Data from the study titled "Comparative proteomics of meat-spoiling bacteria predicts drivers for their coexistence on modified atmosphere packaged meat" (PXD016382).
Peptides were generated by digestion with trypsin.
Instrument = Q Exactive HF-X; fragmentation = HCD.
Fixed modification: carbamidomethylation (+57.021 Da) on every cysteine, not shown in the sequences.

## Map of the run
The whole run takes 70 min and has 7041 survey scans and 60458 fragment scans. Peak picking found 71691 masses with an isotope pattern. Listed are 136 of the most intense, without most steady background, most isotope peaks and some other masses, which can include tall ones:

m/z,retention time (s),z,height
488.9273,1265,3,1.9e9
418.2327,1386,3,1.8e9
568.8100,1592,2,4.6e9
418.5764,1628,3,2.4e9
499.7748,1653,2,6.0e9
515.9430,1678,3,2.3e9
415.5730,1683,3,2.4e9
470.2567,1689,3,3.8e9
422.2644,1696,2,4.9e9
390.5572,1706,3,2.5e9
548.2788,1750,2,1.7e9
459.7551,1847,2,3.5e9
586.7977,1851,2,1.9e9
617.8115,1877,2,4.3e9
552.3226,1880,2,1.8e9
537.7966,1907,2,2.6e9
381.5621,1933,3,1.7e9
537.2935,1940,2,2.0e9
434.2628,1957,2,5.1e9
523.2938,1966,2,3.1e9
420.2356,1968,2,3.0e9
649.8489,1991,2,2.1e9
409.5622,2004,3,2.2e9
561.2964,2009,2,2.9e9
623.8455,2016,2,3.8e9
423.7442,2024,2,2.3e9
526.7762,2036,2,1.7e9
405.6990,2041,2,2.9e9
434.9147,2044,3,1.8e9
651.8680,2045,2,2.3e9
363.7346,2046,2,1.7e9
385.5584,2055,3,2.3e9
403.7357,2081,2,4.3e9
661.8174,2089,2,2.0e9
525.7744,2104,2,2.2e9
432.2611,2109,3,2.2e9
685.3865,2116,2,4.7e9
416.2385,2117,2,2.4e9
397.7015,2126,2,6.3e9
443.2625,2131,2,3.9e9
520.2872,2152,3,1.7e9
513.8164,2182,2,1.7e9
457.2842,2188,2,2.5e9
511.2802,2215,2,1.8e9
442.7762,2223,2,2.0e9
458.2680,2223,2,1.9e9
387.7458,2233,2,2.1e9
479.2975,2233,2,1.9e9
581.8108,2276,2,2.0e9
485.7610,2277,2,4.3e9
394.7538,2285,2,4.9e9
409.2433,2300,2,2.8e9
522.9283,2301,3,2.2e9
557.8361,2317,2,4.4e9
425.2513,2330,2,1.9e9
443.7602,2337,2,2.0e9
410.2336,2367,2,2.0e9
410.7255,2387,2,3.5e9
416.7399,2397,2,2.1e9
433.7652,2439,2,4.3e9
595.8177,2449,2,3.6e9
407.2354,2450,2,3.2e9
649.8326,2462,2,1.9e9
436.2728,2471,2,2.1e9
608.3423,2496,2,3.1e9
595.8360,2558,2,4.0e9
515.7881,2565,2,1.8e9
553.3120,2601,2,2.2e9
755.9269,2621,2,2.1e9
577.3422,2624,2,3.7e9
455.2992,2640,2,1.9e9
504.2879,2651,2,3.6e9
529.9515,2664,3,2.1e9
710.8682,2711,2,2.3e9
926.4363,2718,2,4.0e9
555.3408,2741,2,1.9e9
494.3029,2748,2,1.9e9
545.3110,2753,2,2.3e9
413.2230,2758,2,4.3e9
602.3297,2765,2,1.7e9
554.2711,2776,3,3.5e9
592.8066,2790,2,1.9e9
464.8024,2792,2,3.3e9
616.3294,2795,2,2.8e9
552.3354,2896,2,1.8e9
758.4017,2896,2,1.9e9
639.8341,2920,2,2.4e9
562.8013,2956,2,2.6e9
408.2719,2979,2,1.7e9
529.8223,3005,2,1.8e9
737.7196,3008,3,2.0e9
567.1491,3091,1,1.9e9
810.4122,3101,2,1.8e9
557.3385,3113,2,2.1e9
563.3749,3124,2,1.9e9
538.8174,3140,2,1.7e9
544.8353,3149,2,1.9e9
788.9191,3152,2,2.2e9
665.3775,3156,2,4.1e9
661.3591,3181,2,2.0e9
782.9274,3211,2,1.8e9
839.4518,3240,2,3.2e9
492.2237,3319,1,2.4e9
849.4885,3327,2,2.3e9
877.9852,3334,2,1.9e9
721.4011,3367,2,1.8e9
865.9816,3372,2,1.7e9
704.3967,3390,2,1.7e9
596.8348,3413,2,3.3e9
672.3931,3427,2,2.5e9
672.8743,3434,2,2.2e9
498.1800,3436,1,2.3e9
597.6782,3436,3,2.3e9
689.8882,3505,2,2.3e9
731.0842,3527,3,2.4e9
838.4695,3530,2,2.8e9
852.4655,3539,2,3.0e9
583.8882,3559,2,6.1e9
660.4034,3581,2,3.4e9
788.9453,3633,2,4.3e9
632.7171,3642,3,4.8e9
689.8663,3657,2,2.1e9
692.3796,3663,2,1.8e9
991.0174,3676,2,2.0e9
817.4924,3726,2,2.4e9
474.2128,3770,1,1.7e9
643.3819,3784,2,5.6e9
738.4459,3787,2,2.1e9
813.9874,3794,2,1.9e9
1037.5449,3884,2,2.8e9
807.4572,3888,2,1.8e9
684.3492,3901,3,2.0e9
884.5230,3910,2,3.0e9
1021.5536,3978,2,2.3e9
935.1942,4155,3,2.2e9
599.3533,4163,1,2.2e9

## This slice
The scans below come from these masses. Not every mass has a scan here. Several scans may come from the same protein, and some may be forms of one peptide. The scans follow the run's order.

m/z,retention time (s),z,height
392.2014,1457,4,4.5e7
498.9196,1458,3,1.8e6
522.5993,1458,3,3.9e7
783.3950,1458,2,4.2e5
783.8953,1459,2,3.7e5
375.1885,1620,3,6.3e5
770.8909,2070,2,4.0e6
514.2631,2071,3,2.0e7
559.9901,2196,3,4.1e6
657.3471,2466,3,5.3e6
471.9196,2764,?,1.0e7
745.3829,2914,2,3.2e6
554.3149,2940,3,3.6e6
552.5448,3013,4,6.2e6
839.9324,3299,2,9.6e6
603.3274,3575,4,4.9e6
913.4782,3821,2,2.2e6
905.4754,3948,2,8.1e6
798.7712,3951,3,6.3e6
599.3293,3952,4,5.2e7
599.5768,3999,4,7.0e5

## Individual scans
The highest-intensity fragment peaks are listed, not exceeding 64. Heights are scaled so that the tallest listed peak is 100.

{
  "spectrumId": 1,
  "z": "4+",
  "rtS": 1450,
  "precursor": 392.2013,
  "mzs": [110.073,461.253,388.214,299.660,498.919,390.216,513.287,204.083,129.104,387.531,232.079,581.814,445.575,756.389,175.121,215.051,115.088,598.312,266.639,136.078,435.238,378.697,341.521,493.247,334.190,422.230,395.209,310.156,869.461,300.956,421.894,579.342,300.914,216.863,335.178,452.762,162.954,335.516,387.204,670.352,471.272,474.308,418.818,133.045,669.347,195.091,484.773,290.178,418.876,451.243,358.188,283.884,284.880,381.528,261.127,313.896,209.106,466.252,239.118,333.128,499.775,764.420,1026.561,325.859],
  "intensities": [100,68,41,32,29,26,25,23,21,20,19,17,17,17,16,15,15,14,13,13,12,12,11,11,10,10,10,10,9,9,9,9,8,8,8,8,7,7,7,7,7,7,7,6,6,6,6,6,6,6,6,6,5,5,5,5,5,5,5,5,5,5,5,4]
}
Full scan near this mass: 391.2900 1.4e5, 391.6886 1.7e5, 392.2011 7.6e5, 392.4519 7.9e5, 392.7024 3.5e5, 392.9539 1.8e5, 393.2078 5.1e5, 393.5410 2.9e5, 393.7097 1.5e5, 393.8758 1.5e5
Top hit: ACATHGVLSAHASQR (very strong, 99%)
Protein: Putative ribose-phosphate pyrophosphokinase (prs, A0A1D2LG69)
Annotated peaks:
175.121: y1
390.216: y3
461.253: y4
598.312: y5
299.660: y5^2+
669.347: y6
335.178: y6^2+
756.389: y7
378.697: y7^2+
869.461: y8
435.238: y8^2+
484.773: y9^2+
513.287: y10^2+
581.814: y11^2+
388.214: y11^3+
421.894: y12^3+
445.575: y13^3+
498.919: y14^3+
232.079: b2
204.083: a2
195.091: HG internal
209.106: AH internal
239.118: TH internal
310.156: ATH internal
333.128: CAT internal
395.209: THGV internal
110.073: imm(H)
133.045: imm(C(cam))
422.230: y12^3+ M+1

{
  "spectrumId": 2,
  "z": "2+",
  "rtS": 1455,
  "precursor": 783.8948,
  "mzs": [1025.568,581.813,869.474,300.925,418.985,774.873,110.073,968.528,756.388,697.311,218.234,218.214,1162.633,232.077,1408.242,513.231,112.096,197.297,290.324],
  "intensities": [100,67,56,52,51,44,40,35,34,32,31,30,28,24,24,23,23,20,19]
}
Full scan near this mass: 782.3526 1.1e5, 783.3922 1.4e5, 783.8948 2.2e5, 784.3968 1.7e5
Top hit: ACATHGVLSAHASQR picked at isotope +1 (strong, 90%)
Protein: Putative ribose-phosphate pyrophosphokinase (prs, A0A1D2LG69)
Annotated peaks:
756.388: y7
869.474: y8
968.528: y9
1025.568: y10
1162.633: y11
581.813: y11^2+
232.077: b2
697.311: b7
774.873: precursor-NH3^2+
110.073: imm(H)

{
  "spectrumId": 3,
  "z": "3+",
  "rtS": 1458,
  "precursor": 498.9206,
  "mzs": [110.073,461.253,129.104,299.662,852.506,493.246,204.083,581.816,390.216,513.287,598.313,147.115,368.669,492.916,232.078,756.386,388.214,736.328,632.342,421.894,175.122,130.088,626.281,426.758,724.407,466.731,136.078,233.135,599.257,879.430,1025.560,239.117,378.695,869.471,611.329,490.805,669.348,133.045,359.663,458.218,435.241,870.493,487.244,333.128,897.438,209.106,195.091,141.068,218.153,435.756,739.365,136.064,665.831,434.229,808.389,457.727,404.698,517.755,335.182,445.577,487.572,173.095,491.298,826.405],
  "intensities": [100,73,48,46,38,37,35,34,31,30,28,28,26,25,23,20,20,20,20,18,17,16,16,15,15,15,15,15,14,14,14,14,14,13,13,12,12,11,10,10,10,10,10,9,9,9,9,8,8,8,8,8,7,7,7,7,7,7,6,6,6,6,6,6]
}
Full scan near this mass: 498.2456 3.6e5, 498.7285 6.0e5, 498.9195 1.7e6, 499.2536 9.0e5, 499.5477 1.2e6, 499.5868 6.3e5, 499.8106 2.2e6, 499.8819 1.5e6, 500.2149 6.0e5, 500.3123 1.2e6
Against scan 1, the neutral mass is about 71.04 Da lighter. The two peak together, so the shorter may have broken off the longer in the ion source. The peaks in common include that scan's y7^2+, y8, y8^2+, y10^2+, y11^2+, y11^3+, y12^3+ and y13^3+.
Top hit: CATHGVLSAHASQR (very strong, 99%)
Protein: Putative ribose-phosphate pyrophosphokinase (prs, A0A1D2LG69)
Annotated peaks:
175.122: y1
390.216: y3
461.253: y4
598.313: y5
299.662: y5^2+
669.348: y6
335.182: y6^2+
756.386: y7
378.695: y7^2+
869.471: y8
435.241: y8^2+
1025.560: y10
513.287: y10^2+
581.816: y11^2+
388.214: y11^3+
632.342: y12^2+
421.894: y12^3+
445.577: y13^3+
232.078: b2
333.128: b3
626.281: b6
739.365: b7
826.405: b8
897.438: b9
517.755: b10^2+
808.389: b8-H2O
404.698: b8-H2O^2+
879.430: b9-H2O
133.045: a1
204.083: a2
492.916: precursor-H2O^3+
493.246: precursor-NH3^3+
173.095: AT internal
195.091: HG internal
209.106: AH internal
239.117: TH internal
110.073: imm(H)

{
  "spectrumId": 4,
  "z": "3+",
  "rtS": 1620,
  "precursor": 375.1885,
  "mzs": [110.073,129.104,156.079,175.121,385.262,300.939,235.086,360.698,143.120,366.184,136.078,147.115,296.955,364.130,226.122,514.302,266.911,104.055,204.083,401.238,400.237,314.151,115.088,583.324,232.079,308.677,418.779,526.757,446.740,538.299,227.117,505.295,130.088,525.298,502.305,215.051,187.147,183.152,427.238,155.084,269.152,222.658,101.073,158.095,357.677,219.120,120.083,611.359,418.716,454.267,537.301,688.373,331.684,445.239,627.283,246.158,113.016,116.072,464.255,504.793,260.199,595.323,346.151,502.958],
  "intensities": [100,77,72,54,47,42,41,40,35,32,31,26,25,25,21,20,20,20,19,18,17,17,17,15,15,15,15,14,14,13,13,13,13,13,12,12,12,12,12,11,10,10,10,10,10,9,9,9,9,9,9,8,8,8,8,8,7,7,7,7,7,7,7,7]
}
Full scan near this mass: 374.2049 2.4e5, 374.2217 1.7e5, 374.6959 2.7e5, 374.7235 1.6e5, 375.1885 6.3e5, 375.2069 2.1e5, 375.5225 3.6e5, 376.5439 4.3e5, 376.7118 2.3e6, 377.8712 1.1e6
Compared with scan 1, this peptide measures about 442.23 Da lighter. The peaks in common include that scan's b2. Moved by the same mass, divided by the ion's charge: scan 1's y5 to 156.079 (y1 here), y6 to 227.117 (y2 here), y7 to 314.151 (y3 here), y8 to 427.238 (y4 here), y11^2+ to 360.698 (y7^2+ here).
Top hit: ACATHGVLSAH (very strong, 99%)
Protein: Putative ribose-phosphate pyrophosphokinase (prs, A0A1D2LG69)
Annotated peaks:
156.079: y1
227.117: y2
314.151: y3
427.238: y4
583.324: y6
360.698: y7^2+
446.740: y9^2+
526.757: y10^2+
232.079: b2
204.083: a2
110.073: imm(H)

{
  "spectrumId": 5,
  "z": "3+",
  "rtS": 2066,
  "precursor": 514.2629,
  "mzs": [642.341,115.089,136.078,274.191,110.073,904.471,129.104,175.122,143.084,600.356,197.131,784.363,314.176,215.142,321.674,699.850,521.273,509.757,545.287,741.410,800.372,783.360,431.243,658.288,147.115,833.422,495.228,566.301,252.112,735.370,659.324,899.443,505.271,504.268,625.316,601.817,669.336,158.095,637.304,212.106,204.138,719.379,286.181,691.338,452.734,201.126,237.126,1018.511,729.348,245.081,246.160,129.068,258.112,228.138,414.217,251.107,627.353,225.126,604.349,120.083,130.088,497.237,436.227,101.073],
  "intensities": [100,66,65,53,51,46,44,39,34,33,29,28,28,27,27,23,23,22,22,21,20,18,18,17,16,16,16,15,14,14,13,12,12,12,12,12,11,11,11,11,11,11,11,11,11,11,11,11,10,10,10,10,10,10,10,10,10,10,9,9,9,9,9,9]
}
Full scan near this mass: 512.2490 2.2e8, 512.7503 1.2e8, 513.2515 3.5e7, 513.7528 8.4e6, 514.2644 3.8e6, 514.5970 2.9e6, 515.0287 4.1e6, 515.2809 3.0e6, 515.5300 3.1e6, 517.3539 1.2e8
Top hit: AADELHYVPNNAAR (very strong, 99%)
Protein: LacI family transcriptional regulator (CNY62_02915, A0A1D2LHB6)
Annotated peaks:
175.122: y1
246.160: y2
431.243: y4
545.287: y5
642.341: y6
321.674: y6^2+
741.410: y7
904.471: y8
521.273: y9^2+
699.850: y12^2+
735.370: y13^2+
143.084: b2
258.112: b3
637.304: b6
800.372: b7
899.443: b8
158.095: y1-NH3
414.217: y4-NH3
625.316: y6-NH3
691.338: y12-NH3^2+
115.089: a2
197.131: VP internal
212.106: PN internal
245.081: DE internal
495.228: DELH internal
110.073: imm(H)
136.078: imm(Y)

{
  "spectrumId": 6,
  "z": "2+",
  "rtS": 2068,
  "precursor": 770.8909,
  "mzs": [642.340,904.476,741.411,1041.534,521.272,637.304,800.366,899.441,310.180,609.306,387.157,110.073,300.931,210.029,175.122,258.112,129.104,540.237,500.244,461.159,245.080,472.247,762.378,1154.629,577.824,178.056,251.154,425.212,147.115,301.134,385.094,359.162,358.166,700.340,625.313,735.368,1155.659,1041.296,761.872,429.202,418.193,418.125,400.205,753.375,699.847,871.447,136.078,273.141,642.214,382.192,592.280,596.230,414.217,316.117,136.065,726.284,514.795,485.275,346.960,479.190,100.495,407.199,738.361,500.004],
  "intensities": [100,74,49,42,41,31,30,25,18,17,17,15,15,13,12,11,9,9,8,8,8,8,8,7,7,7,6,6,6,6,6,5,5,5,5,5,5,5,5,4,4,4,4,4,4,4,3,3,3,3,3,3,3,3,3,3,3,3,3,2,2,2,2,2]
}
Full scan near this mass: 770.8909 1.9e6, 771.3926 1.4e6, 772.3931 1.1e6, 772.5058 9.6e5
Same neutral mass as scan 5, in a different charge state and at about the same time. Recurring here: scan 5's b8, y1, y6, y7, y8, y9^2+, y12^2+ and y13^2+.
Top hit: AADELHYVPNNAAR (very strong, 99%)
Protein: LacI family transcriptional regulator (CNY62_02915, A0A1D2LHB6)
Annotated peaks:
175.122: y1
642.340: y6
741.411: y7
904.476: y8
1041.534: y9
521.272: y9^2+
1154.629: y10
699.847: y12^2+
735.368: y13^2+
258.112: b3
387.157: b4
500.244: b5
637.304: b6
800.366: b7
899.441: b8
414.217: y4-NH3
625.313: y6-NH3
359.162: a4
472.247: a5
609.306: a6
871.447: a8
762.378: precursor-NH3^2+
245.080: DE internal
251.154: LH internal
273.141: HY-CO internal
301.134: HY internal
316.117: ADE internal
358.166: DEL internal
400.205: HYV internal
429.202: ADEL internal
110.073: imm(H)
136.078: imm(Y)

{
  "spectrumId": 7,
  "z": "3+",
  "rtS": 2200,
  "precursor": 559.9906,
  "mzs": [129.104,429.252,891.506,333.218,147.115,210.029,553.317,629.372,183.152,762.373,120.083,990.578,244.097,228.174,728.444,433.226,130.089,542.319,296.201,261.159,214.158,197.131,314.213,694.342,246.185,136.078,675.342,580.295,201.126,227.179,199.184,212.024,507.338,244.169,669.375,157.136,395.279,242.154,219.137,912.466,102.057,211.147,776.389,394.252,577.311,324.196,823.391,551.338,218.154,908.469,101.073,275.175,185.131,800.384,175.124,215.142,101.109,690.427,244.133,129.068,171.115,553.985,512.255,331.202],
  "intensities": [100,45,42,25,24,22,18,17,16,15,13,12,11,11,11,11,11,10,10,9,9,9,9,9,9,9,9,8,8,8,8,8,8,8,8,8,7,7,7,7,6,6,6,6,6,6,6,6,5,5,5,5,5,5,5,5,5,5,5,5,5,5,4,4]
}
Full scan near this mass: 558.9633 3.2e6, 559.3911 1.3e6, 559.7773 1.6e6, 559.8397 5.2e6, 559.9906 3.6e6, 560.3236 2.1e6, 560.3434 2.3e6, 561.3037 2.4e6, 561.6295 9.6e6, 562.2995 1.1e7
Top hit: QIVAIIQNEDAAHKK (strong, 90%)
Protein: LacI family transcriptional regulator (CNY62_02915, A0A1D2LHB6)
Annotated peaks:
147.115: y1
669.375: y6
912.466: y8
577.311: y10^2+
242.154: b2
129.104: y1-H2O
130.089: y1-NH3
512.255: y9-NH3^2+
324.196: b3-NH3
394.252: b4-H2O
507.338: b5-H2O
101.073: a1
214.158: a2
553.985: precursor-H2O^3+
101.109: imm(K)
102.057: imm(E)
Further peaks fit a co-eluting peptide: KVYVSIPNAK/2 at m/z 559.84, with y2 218.154, b2 228.174, y4 429.252, y6 629.372, b6 690.427, y7 728.444, y8 891.506, y9 990.578

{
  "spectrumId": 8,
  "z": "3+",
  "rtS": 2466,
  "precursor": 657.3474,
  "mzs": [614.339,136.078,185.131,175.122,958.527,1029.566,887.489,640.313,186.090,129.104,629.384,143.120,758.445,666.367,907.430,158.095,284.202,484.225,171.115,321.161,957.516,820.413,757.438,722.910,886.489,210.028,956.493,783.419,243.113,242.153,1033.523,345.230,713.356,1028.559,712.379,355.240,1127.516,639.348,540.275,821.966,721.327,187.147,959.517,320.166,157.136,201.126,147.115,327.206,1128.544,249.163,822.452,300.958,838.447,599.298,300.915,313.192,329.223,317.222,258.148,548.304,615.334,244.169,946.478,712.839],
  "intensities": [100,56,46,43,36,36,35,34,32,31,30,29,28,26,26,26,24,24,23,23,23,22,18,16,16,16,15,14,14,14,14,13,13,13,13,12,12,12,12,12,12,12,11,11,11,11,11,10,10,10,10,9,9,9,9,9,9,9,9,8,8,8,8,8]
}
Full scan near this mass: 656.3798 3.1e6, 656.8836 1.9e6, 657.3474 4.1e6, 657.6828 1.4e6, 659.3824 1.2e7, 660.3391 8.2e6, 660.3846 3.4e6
Top hit: KTGYSISTVSYALNNSHK (strong, 90%)
Protein: LacI family transcriptional regulator (CNY62_02915, A0A1D2LHB6)
Annotated peaks:
147.115: y1
599.298: y5
712.379: y6
783.419: y7
946.478: y8
1033.523: y9
838.447: b8
129.104: y1-H2O
820.413: b8-H2O
136.078: imm(Y)
Further peaks fit a co-eluting peptide: LAVAAEQGGAVGIR/2 at m/z 656.38, with y1 175.122, b2 185.131, b3 284.202, y3 345.230, b4 355.240, y7 629.384, y8 757.438, y9 886.489, y11 1028.559

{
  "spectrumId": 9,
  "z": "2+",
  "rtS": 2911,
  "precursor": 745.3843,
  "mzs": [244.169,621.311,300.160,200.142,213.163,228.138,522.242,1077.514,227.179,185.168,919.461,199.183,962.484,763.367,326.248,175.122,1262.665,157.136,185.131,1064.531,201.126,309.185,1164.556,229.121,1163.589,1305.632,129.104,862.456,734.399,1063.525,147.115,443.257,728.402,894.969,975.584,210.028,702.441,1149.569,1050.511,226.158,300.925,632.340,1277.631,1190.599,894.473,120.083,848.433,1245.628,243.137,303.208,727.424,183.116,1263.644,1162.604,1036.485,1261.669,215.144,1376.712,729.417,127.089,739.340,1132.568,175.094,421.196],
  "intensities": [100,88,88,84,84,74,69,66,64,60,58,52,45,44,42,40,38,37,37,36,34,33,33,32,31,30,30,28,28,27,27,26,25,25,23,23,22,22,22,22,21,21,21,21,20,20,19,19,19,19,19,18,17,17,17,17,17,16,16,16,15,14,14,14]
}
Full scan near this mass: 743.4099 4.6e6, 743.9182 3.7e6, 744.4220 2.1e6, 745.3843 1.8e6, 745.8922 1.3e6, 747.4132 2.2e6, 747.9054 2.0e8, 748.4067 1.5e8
Top hit: LADLDNNIVTMDR (very strong, 99%)
Protein: LacI family transcriptional regulator (CNY62_02915, A0A1D2LHB6)
Annotated peaks:
175.122: y1
421.196: y3
522.242: y4
621.311: y5
734.399: y6
848.433: y7
962.484: y8
1077.514: y9
1190.599: y10
1305.632: y11
185.131: b2
300.160: b3
739.340: b7-NH3
157.136: a2
Further peaks fit a co-eluting peptide: IVINMGVGDATSNAK/2 at m/z 745.40, with y1 147.115, b2 213.163, b3 326.248, b7 727.424, y8 763.367, y10 919.461, y13 1277.631

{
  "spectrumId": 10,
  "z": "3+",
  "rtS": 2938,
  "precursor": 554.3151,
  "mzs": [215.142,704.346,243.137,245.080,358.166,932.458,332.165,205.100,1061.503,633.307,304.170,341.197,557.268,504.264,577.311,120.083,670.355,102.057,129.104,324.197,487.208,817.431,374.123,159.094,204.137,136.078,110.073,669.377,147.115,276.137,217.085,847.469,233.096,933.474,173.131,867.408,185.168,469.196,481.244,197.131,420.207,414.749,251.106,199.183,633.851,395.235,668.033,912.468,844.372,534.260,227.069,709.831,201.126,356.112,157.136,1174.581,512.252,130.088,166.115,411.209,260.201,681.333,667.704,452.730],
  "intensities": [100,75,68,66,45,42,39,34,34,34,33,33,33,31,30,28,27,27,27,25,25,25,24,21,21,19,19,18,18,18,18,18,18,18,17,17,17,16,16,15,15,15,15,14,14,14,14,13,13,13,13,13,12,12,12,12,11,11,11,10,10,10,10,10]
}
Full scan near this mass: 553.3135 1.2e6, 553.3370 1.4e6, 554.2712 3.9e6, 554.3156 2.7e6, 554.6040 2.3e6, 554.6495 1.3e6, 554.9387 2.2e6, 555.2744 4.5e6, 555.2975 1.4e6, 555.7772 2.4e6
Compared with scan 7, this peptide measures about 17.03 Da lighter. Recurring here: scan 7's y1, y6, y8 and y10^2+.
Top hit: [Gln->pyro-Glu]-QIVAIIQNEDAAHKK (strong, 90%)
Protein: LacI family transcriptional regulator (CNY62_02915, A0A1D2LHB6)
Annotated peaks:
147.115: y1
669.377: y6
912.468: y8
577.311: y10^2+
633.851: y11^2+
324.197: b3
395.235: b4
129.104: y1-H2O
130.088: y1-NH3
512.252: y9-NH3^2+
197.131: a2
102.057: imm(E)
110.073: imm(H)
Further peaks fit a co-eluting peptide: IEDELEDLAEYHGK/3 at m/z 554.27, with y2 204.137, b2 243.137, y3 341.197, b3 358.166, b4 487.208, y4 504.264, y5 633.307, y6 704.346, y7 817.431, b7 844.372, y8 932.458, y9 1061.503

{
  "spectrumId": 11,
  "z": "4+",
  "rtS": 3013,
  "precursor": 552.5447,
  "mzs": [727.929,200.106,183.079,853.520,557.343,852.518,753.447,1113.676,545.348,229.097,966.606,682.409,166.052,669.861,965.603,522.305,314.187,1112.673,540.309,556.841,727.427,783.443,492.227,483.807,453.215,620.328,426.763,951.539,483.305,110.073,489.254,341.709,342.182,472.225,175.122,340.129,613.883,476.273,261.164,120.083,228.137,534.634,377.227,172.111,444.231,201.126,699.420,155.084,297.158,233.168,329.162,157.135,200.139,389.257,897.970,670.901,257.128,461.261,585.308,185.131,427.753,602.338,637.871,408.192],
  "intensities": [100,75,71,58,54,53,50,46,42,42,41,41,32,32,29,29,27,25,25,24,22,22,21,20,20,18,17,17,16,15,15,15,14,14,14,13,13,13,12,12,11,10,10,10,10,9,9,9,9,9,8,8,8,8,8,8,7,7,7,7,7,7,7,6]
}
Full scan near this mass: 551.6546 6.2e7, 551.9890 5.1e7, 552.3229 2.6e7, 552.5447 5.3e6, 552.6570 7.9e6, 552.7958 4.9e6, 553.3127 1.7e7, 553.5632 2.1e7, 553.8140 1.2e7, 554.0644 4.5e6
Top hit: LADLDNNIVTMDRDIVHPR (weak, 60%); alternatively other (weak, 40%)
Protein: LacI family transcriptional regulator (CNY62_02915, A0A1D2LHB6), if the peptide is right
Annotated peaks:
175.122: y1
620.328: y10^2+
669.861: y11^2+
185.131: b2
157.135: a2
110.073: imm(H)

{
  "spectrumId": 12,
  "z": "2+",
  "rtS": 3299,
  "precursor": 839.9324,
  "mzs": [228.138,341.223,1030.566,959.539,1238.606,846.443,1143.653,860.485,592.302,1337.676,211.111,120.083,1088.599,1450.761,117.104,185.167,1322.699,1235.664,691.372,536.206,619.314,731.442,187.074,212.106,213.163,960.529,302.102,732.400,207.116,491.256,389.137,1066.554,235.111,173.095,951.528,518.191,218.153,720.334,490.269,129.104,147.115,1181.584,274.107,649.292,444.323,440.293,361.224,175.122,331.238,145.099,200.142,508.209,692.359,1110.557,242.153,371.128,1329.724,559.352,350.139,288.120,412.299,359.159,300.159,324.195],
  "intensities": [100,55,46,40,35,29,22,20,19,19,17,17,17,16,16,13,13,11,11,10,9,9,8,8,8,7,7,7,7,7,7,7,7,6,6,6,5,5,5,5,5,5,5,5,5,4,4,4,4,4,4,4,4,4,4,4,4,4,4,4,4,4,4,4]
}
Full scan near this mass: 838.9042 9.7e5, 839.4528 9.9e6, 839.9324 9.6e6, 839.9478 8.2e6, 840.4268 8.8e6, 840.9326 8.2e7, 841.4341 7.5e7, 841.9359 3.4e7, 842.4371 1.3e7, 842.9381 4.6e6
Top hit: FSDGEIAINIEESVR (very strong, 99%)
Protein: Putative ribose-phosphate pyrophosphokinase (prs, A0A1D2LG69)
Annotated peaks:
175.122: y1
361.224: y3
490.269: y4
619.314: y5
732.400: y6
846.443: y7
1030.566: y9
1143.653: y10
1329.724: y12
235.111: b2
350.139: b3
536.206: b5
649.292: b6
720.334: b7
518.191: b5-H2O
207.116: a2
508.209: a5
300.159: GEI internal
302.102: DGE internal
389.137: SDGE internal
120.083: imm(F)
Further peaks fit a co-eluting peptide: VQLVGDDLFVTNTEK/2 at m/z 839.45, with y1 147.115, b2 228.138, b3 341.223, b4 440.293, y4 491.256, y5 592.302, y6 691.372, y8 951.528, y9 1066.554, y10 1181.584, y11 1238.606, y12 1337.676, y13 1450.761

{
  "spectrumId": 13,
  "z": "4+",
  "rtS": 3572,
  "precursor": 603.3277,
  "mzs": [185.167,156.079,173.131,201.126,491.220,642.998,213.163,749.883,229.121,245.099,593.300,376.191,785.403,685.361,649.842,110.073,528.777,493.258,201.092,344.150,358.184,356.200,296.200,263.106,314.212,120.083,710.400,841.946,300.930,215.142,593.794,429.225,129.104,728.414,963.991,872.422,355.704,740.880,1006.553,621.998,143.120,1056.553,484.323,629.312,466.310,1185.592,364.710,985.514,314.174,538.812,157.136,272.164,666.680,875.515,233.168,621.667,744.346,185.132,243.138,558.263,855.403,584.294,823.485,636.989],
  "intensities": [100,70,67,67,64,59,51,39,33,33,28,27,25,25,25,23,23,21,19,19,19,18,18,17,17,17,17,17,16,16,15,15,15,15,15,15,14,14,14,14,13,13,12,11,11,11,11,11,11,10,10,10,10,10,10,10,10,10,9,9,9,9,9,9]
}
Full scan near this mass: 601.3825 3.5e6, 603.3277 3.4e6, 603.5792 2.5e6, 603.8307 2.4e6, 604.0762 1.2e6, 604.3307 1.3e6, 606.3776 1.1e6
Top hit: VLTVAPM[Oxidation]LAEAIEAIQNHHSIH (very strong, 99%)
Protein: Putative ribose-phosphate pyrophosphokinase (prs, A0A1D2LG69)
Annotated peaks:
156.079: y1
356.200: y3
493.258: y4
872.422: y7
985.514: y8
1056.553: y9
528.777: y9^2+
1185.592: y10
593.300: y10^2+
649.842: y11^2+
685.361: y12^2+
749.883: y13^2+
785.403: y14^2+
841.946: y15^2+
963.991: y17^2+
642.998: y17^3+
666.680: y18^3+
213.163: b2
314.212: b3
484.323: b5
728.414: b7
855.403: y7-NH3
584.294: y10-H2O^2+
740.880: y13-H2O^2+
296.200: b3-H2O
466.310: b5-H2O
710.400: b7-H2O
823.485: b8-H2O
185.167: a2
157.136: LA-CO internal
173.131: TV-CO internal
185.132: LA internal
201.092: AE internal
201.126: TV internal
215.142: LT internal
243.138: IE internal
245.099: PM[Oxidation] internal
272.164: TVA internal
314.174: LAE internal
358.184: PM[Oxidation]L internal
429.225: APM[Oxidation]L internal
110.073: imm(H)

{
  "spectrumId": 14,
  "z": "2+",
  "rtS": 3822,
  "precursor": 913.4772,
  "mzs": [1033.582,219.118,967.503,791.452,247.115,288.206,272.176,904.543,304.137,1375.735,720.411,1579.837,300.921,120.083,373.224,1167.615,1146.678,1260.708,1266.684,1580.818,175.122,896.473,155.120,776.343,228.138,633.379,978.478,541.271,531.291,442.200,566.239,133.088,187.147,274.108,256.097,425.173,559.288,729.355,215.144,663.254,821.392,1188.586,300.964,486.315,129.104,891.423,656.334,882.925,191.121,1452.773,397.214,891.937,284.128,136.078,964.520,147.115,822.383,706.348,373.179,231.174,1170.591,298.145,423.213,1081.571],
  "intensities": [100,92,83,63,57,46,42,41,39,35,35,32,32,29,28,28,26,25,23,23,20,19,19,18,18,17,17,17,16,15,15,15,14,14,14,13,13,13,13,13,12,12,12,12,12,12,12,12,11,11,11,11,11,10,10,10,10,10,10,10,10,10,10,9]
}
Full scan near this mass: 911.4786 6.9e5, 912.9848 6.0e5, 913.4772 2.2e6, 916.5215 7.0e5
Top hit: M[Oxidation]VGFDNIEIASFLTPR (very strong, 99%)
Protein: LacI family transcriptional regulator (CNY62_02915, A0A1D2LHB6)
Annotated peaks:
175.122: y1
272.176: y2
373.224: y3
486.315: y4
633.379: y5
720.411: y6
791.452: y7
904.543: y8
1033.582: y9
1146.678: y10
1260.708: y11
1375.735: y12
1579.837: y14
247.115: b2
304.137: b3
566.239: b5
663.254: b6-NH3
776.343: b7-NH3
219.118: a2
187.147: LT-CO internal
215.144: LT internal
228.138: NI internal
120.083: imm(F)

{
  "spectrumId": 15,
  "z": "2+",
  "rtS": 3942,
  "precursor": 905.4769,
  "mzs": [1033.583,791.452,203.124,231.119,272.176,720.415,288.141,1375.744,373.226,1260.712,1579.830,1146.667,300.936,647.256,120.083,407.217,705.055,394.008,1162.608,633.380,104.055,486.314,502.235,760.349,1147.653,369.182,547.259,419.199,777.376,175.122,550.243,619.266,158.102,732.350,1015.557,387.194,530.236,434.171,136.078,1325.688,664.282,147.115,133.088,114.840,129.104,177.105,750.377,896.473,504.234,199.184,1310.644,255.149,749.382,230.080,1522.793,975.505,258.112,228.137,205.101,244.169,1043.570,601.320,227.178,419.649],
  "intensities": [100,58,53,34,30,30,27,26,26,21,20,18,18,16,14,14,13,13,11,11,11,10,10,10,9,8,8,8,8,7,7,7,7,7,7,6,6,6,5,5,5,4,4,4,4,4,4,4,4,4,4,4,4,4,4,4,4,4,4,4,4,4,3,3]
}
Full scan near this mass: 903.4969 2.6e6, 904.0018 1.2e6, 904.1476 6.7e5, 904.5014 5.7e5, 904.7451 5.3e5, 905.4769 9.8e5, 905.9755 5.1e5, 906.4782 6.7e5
Relative to scan 14, this peptide measures about 16.00 Da lighter. The peaks in common include scan 14's y5, y6, y7, y9, y10, y11, y12 and y14. Moved by the same mass: that scan's b2 to 231.119, b3 to 288.141, b5 to 550.243.
Top hit: MVGFDNIEIASFLTPR (very strong, 99%)
Protein: LacI family transcriptional regulator (CNY62_02915, A0A1D2LHB6)
Annotated peaks:
175.122: y1
272.176: y2
373.226: y3
486.314: y4
633.380: y5
720.415: y6
791.452: y7
1033.583: y9
1146.667: y10
1260.712: y11
1375.744: y12
1579.830: y14
231.119: b2
288.141: b3
550.243: b5
664.282: b6
777.376: b7
255.149: y2-NH3
647.256: b6-NH3
760.349: b7-NH3
203.124: a2
896.473: precursor-H2O^2+
177.105: GF-CO internal
205.101: GF internal
228.137: NI internal
230.080: DN internal
419.199: VGFD internal
434.171: GFDN internal
104.055: imm(M)
120.083: imm(F)

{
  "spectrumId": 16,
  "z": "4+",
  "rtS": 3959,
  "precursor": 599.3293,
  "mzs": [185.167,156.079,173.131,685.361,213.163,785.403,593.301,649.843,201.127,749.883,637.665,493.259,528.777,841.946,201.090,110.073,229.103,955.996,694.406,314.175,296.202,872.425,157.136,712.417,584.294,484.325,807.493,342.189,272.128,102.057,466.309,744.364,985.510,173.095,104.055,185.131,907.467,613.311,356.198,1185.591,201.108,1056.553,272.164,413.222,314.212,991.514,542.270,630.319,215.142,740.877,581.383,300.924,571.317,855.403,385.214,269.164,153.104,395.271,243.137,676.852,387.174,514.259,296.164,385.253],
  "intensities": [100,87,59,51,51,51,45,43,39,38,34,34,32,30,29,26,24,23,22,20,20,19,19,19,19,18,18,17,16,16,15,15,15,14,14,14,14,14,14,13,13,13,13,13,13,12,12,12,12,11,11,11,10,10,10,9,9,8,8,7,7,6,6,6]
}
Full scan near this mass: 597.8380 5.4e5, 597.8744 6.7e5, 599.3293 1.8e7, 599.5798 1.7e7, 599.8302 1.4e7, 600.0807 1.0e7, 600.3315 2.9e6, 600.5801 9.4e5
Against scan 13, the neutral mass is about 15.99 Da lighter. Shared peaks include that scan's y9^2+, y10, y10^2+, y11^2+, y12^2+, y13^2+, y14^2+ and y15^2+. Shifted by that mass, divided by the ion's charge: scan 13's b7 to 712.417, y17^2+ to 955.996, y17^3+ to 637.665.
Top hit: VLTVAPMLAEAIEAIQNHHSIH (very strong, 99%)
Protein: Putative ribose-phosphate pyrophosphokinase (prs, A0A1D2LG69)
Annotated peaks:
156.079: y1
269.164: y2
356.198: y3
493.259: y4
630.319: y5
744.364: y6
872.425: y7
985.510: y8
1056.553: y9
528.777: y9^2+
1185.591: y10
593.301: y10^2+
649.843: y11^2+
685.361: y12^2+
749.883: y13^2+
785.403: y14^2+
841.946: y15^2+
907.467: y16^2+
955.996: y17^2+
637.665: y17^3+
991.514: y18^2+
213.163: b2
314.212: b3
484.325: b5
712.417: b7
855.403: y7-NH3
584.294: y10-H2O^2+
676.852: y12-NH3^2+
740.877: y13-H2O^2+
296.202: b3-H2O
395.271: b4-H2O
466.309: b5-H2O
694.406: b7-H2O
807.493: b8-H2O
185.167: a2
157.136: LA-CO internal
173.095: AE-CO internal
173.131: TV-CO internal
185.131: LA internal
201.090: AE internal
201.108: PM-CO internal
201.127: TV internal
215.142: LT internal
229.103: PM internal
243.137: IE internal
272.128: AEA internal
272.164: TVA internal
296.164: LAE-H2O internal
314.175: LAE internal
342.189: PML internal
385.214: LAEA internal
385.253: LTVA internal
542.270: PMLAE internal
613.311: PMLAEA internal
102.057: imm(E)
104.055: imm(M)
110.073: imm(H)

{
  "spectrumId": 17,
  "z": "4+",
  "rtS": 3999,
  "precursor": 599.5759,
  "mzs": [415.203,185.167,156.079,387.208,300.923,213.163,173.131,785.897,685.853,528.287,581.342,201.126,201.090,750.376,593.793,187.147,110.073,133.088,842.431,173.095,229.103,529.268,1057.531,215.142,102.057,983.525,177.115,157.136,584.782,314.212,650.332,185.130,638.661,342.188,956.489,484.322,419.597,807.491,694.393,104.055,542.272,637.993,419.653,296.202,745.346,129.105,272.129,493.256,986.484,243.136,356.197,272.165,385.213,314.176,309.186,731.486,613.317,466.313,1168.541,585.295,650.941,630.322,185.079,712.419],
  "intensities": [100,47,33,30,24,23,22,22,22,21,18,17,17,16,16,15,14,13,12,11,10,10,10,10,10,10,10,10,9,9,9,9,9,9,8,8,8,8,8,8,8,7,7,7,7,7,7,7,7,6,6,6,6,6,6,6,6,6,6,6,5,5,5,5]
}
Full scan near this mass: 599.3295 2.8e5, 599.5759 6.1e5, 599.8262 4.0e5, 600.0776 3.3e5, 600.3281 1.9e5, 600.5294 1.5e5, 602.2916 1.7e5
Compared with scan 16, this peptide measures about 0.99 Da heavier. Shared peaks include scan 16's b2, b3, b5, b7, y1, y3, y4 and y5. Moved by the same mass, divided by the ion's charge: that scan's y6 to 745.346, y8 to 986.484, y9 to 1057.531, y9^2+ to 529.268, y10^2+ to 593.793.
Top hit: VLTVAPMLAEAIEAIQN[Deamidated]HHSIH (very strong, 98%)
Protein: Putative ribose-phosphate pyrophosphokinase (prs, A0A1D2LG69)
Annotated peaks:
156.079: y1
356.197: y3
493.256: y4
630.322: y5
745.346: y6
986.484: y8
1057.531: y9
529.268: y9^2+
593.793: y10^2+
650.332: y11^2+
685.853: y12^2+
750.376: y13^2+
785.897: y14^2+
842.431: y15^2+
956.489: y17^2+
637.993: y17^3+
213.163: b2
314.212: b3
484.322: b5
712.419: b7
1168.541: y10-H2O
584.782: y10-H2O^2+
296.202: b3-H2O
466.313: b5-H2O
694.393: b7-H2O
807.491: b8-H2O
185.167: a2
157.136: LA-CO internal
173.095: AE-CO internal
173.131: TV-CO internal
185.130: LA internal
187.147: LT-CO internal
201.090: AE internal
201.126: TV internal
215.142: LT internal
229.103: PM internal
243.136: IE internal
272.129: AEA internal
272.165: TVA internal
314.176: LAE internal
342.188: PML internal
385.213: LAEA internal
542.272: PMLAE internal
102.057: imm(E)
104.055: imm(M)
110.073: imm(H)

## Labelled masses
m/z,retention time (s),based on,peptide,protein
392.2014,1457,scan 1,ACATHGVLSAHASQR,prs
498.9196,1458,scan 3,CATHGVLSAHASQR,prs
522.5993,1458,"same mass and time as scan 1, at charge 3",ACATHGVLSAHASQR,prs
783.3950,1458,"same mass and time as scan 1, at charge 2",ACATHGVLSAHASQR,prs
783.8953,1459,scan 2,ACATHGVLSAHASQR picked at isotope +1,prs
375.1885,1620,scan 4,ACATHGVLSAH,prs
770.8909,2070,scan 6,AADELHYVPNNAAR,LacI family transcriptional regulator (A0A1D2LHB6)
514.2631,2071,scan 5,AADELHYVPNNAAR,LacI family transcriptional regulator (A0A1D2LHB6)
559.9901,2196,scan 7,QIVAIIQNEDAAHKK,LacI family transcriptional regulator (A0A1D2LHB6)
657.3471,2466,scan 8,KTGYSISTVSYALNNSHK,LacI family transcriptional regulator (A0A1D2LHB6)
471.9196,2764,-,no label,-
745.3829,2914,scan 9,LADLDNNIVTMDR,LacI family transcriptional regulator (A0A1D2LHB6)
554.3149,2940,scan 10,[Gln->pyro-Glu]-QIVAIIQNEDAAHKK,LacI family transcriptional regulator (A0A1D2LHB6)
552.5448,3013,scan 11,LADLDNNIVTMDRDIVHPR (uncertain),"LacI family transcriptional regulator (A0A1D2LHB6), if the peptide is right"
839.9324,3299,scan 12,FSDGEIAINIEESVR,prs
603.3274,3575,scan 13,VLTVAPM[Oxidation]LAEAIEAIQNHHSIH,prs
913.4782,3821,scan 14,M[Oxidation]VGFDNIEIASFLTPR,LacI family transcriptional regulator (A0A1D2LHB6)
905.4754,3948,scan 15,MVGFDNIEIASFLTPR,LacI family transcriptional regulator (A0A1D2LHB6)
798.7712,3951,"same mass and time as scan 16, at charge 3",VLTVAPMLAEAIEAIQNHHSIH,prs
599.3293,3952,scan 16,VLTVAPMLAEAIEAIQNHHSIH,prs
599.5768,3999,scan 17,VLTVAPMLAEAIEAIQN[Deamidated]HHSIH,prs

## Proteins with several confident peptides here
- Scans 1, 2, 3, 4, 12, 13, 16 and 17: 5 peptides of Putative ribose-phosphate pyrophosphokinase (prs, A0A1D2LG69). These scans cover residues 39-53, 248-262 and 290-311 of its 311 residues.
- Scans 5, 6, 7, 8, 9, 10, 14 and 15: 5 peptides of LacI family transcriptional regulator (CNY62_02915, A0A1D2LHB6). These scans cover residues 10-27, 39-52, 127-139, 260-275 and 293-307 of its 322 residues. Scan 11 may belong here too.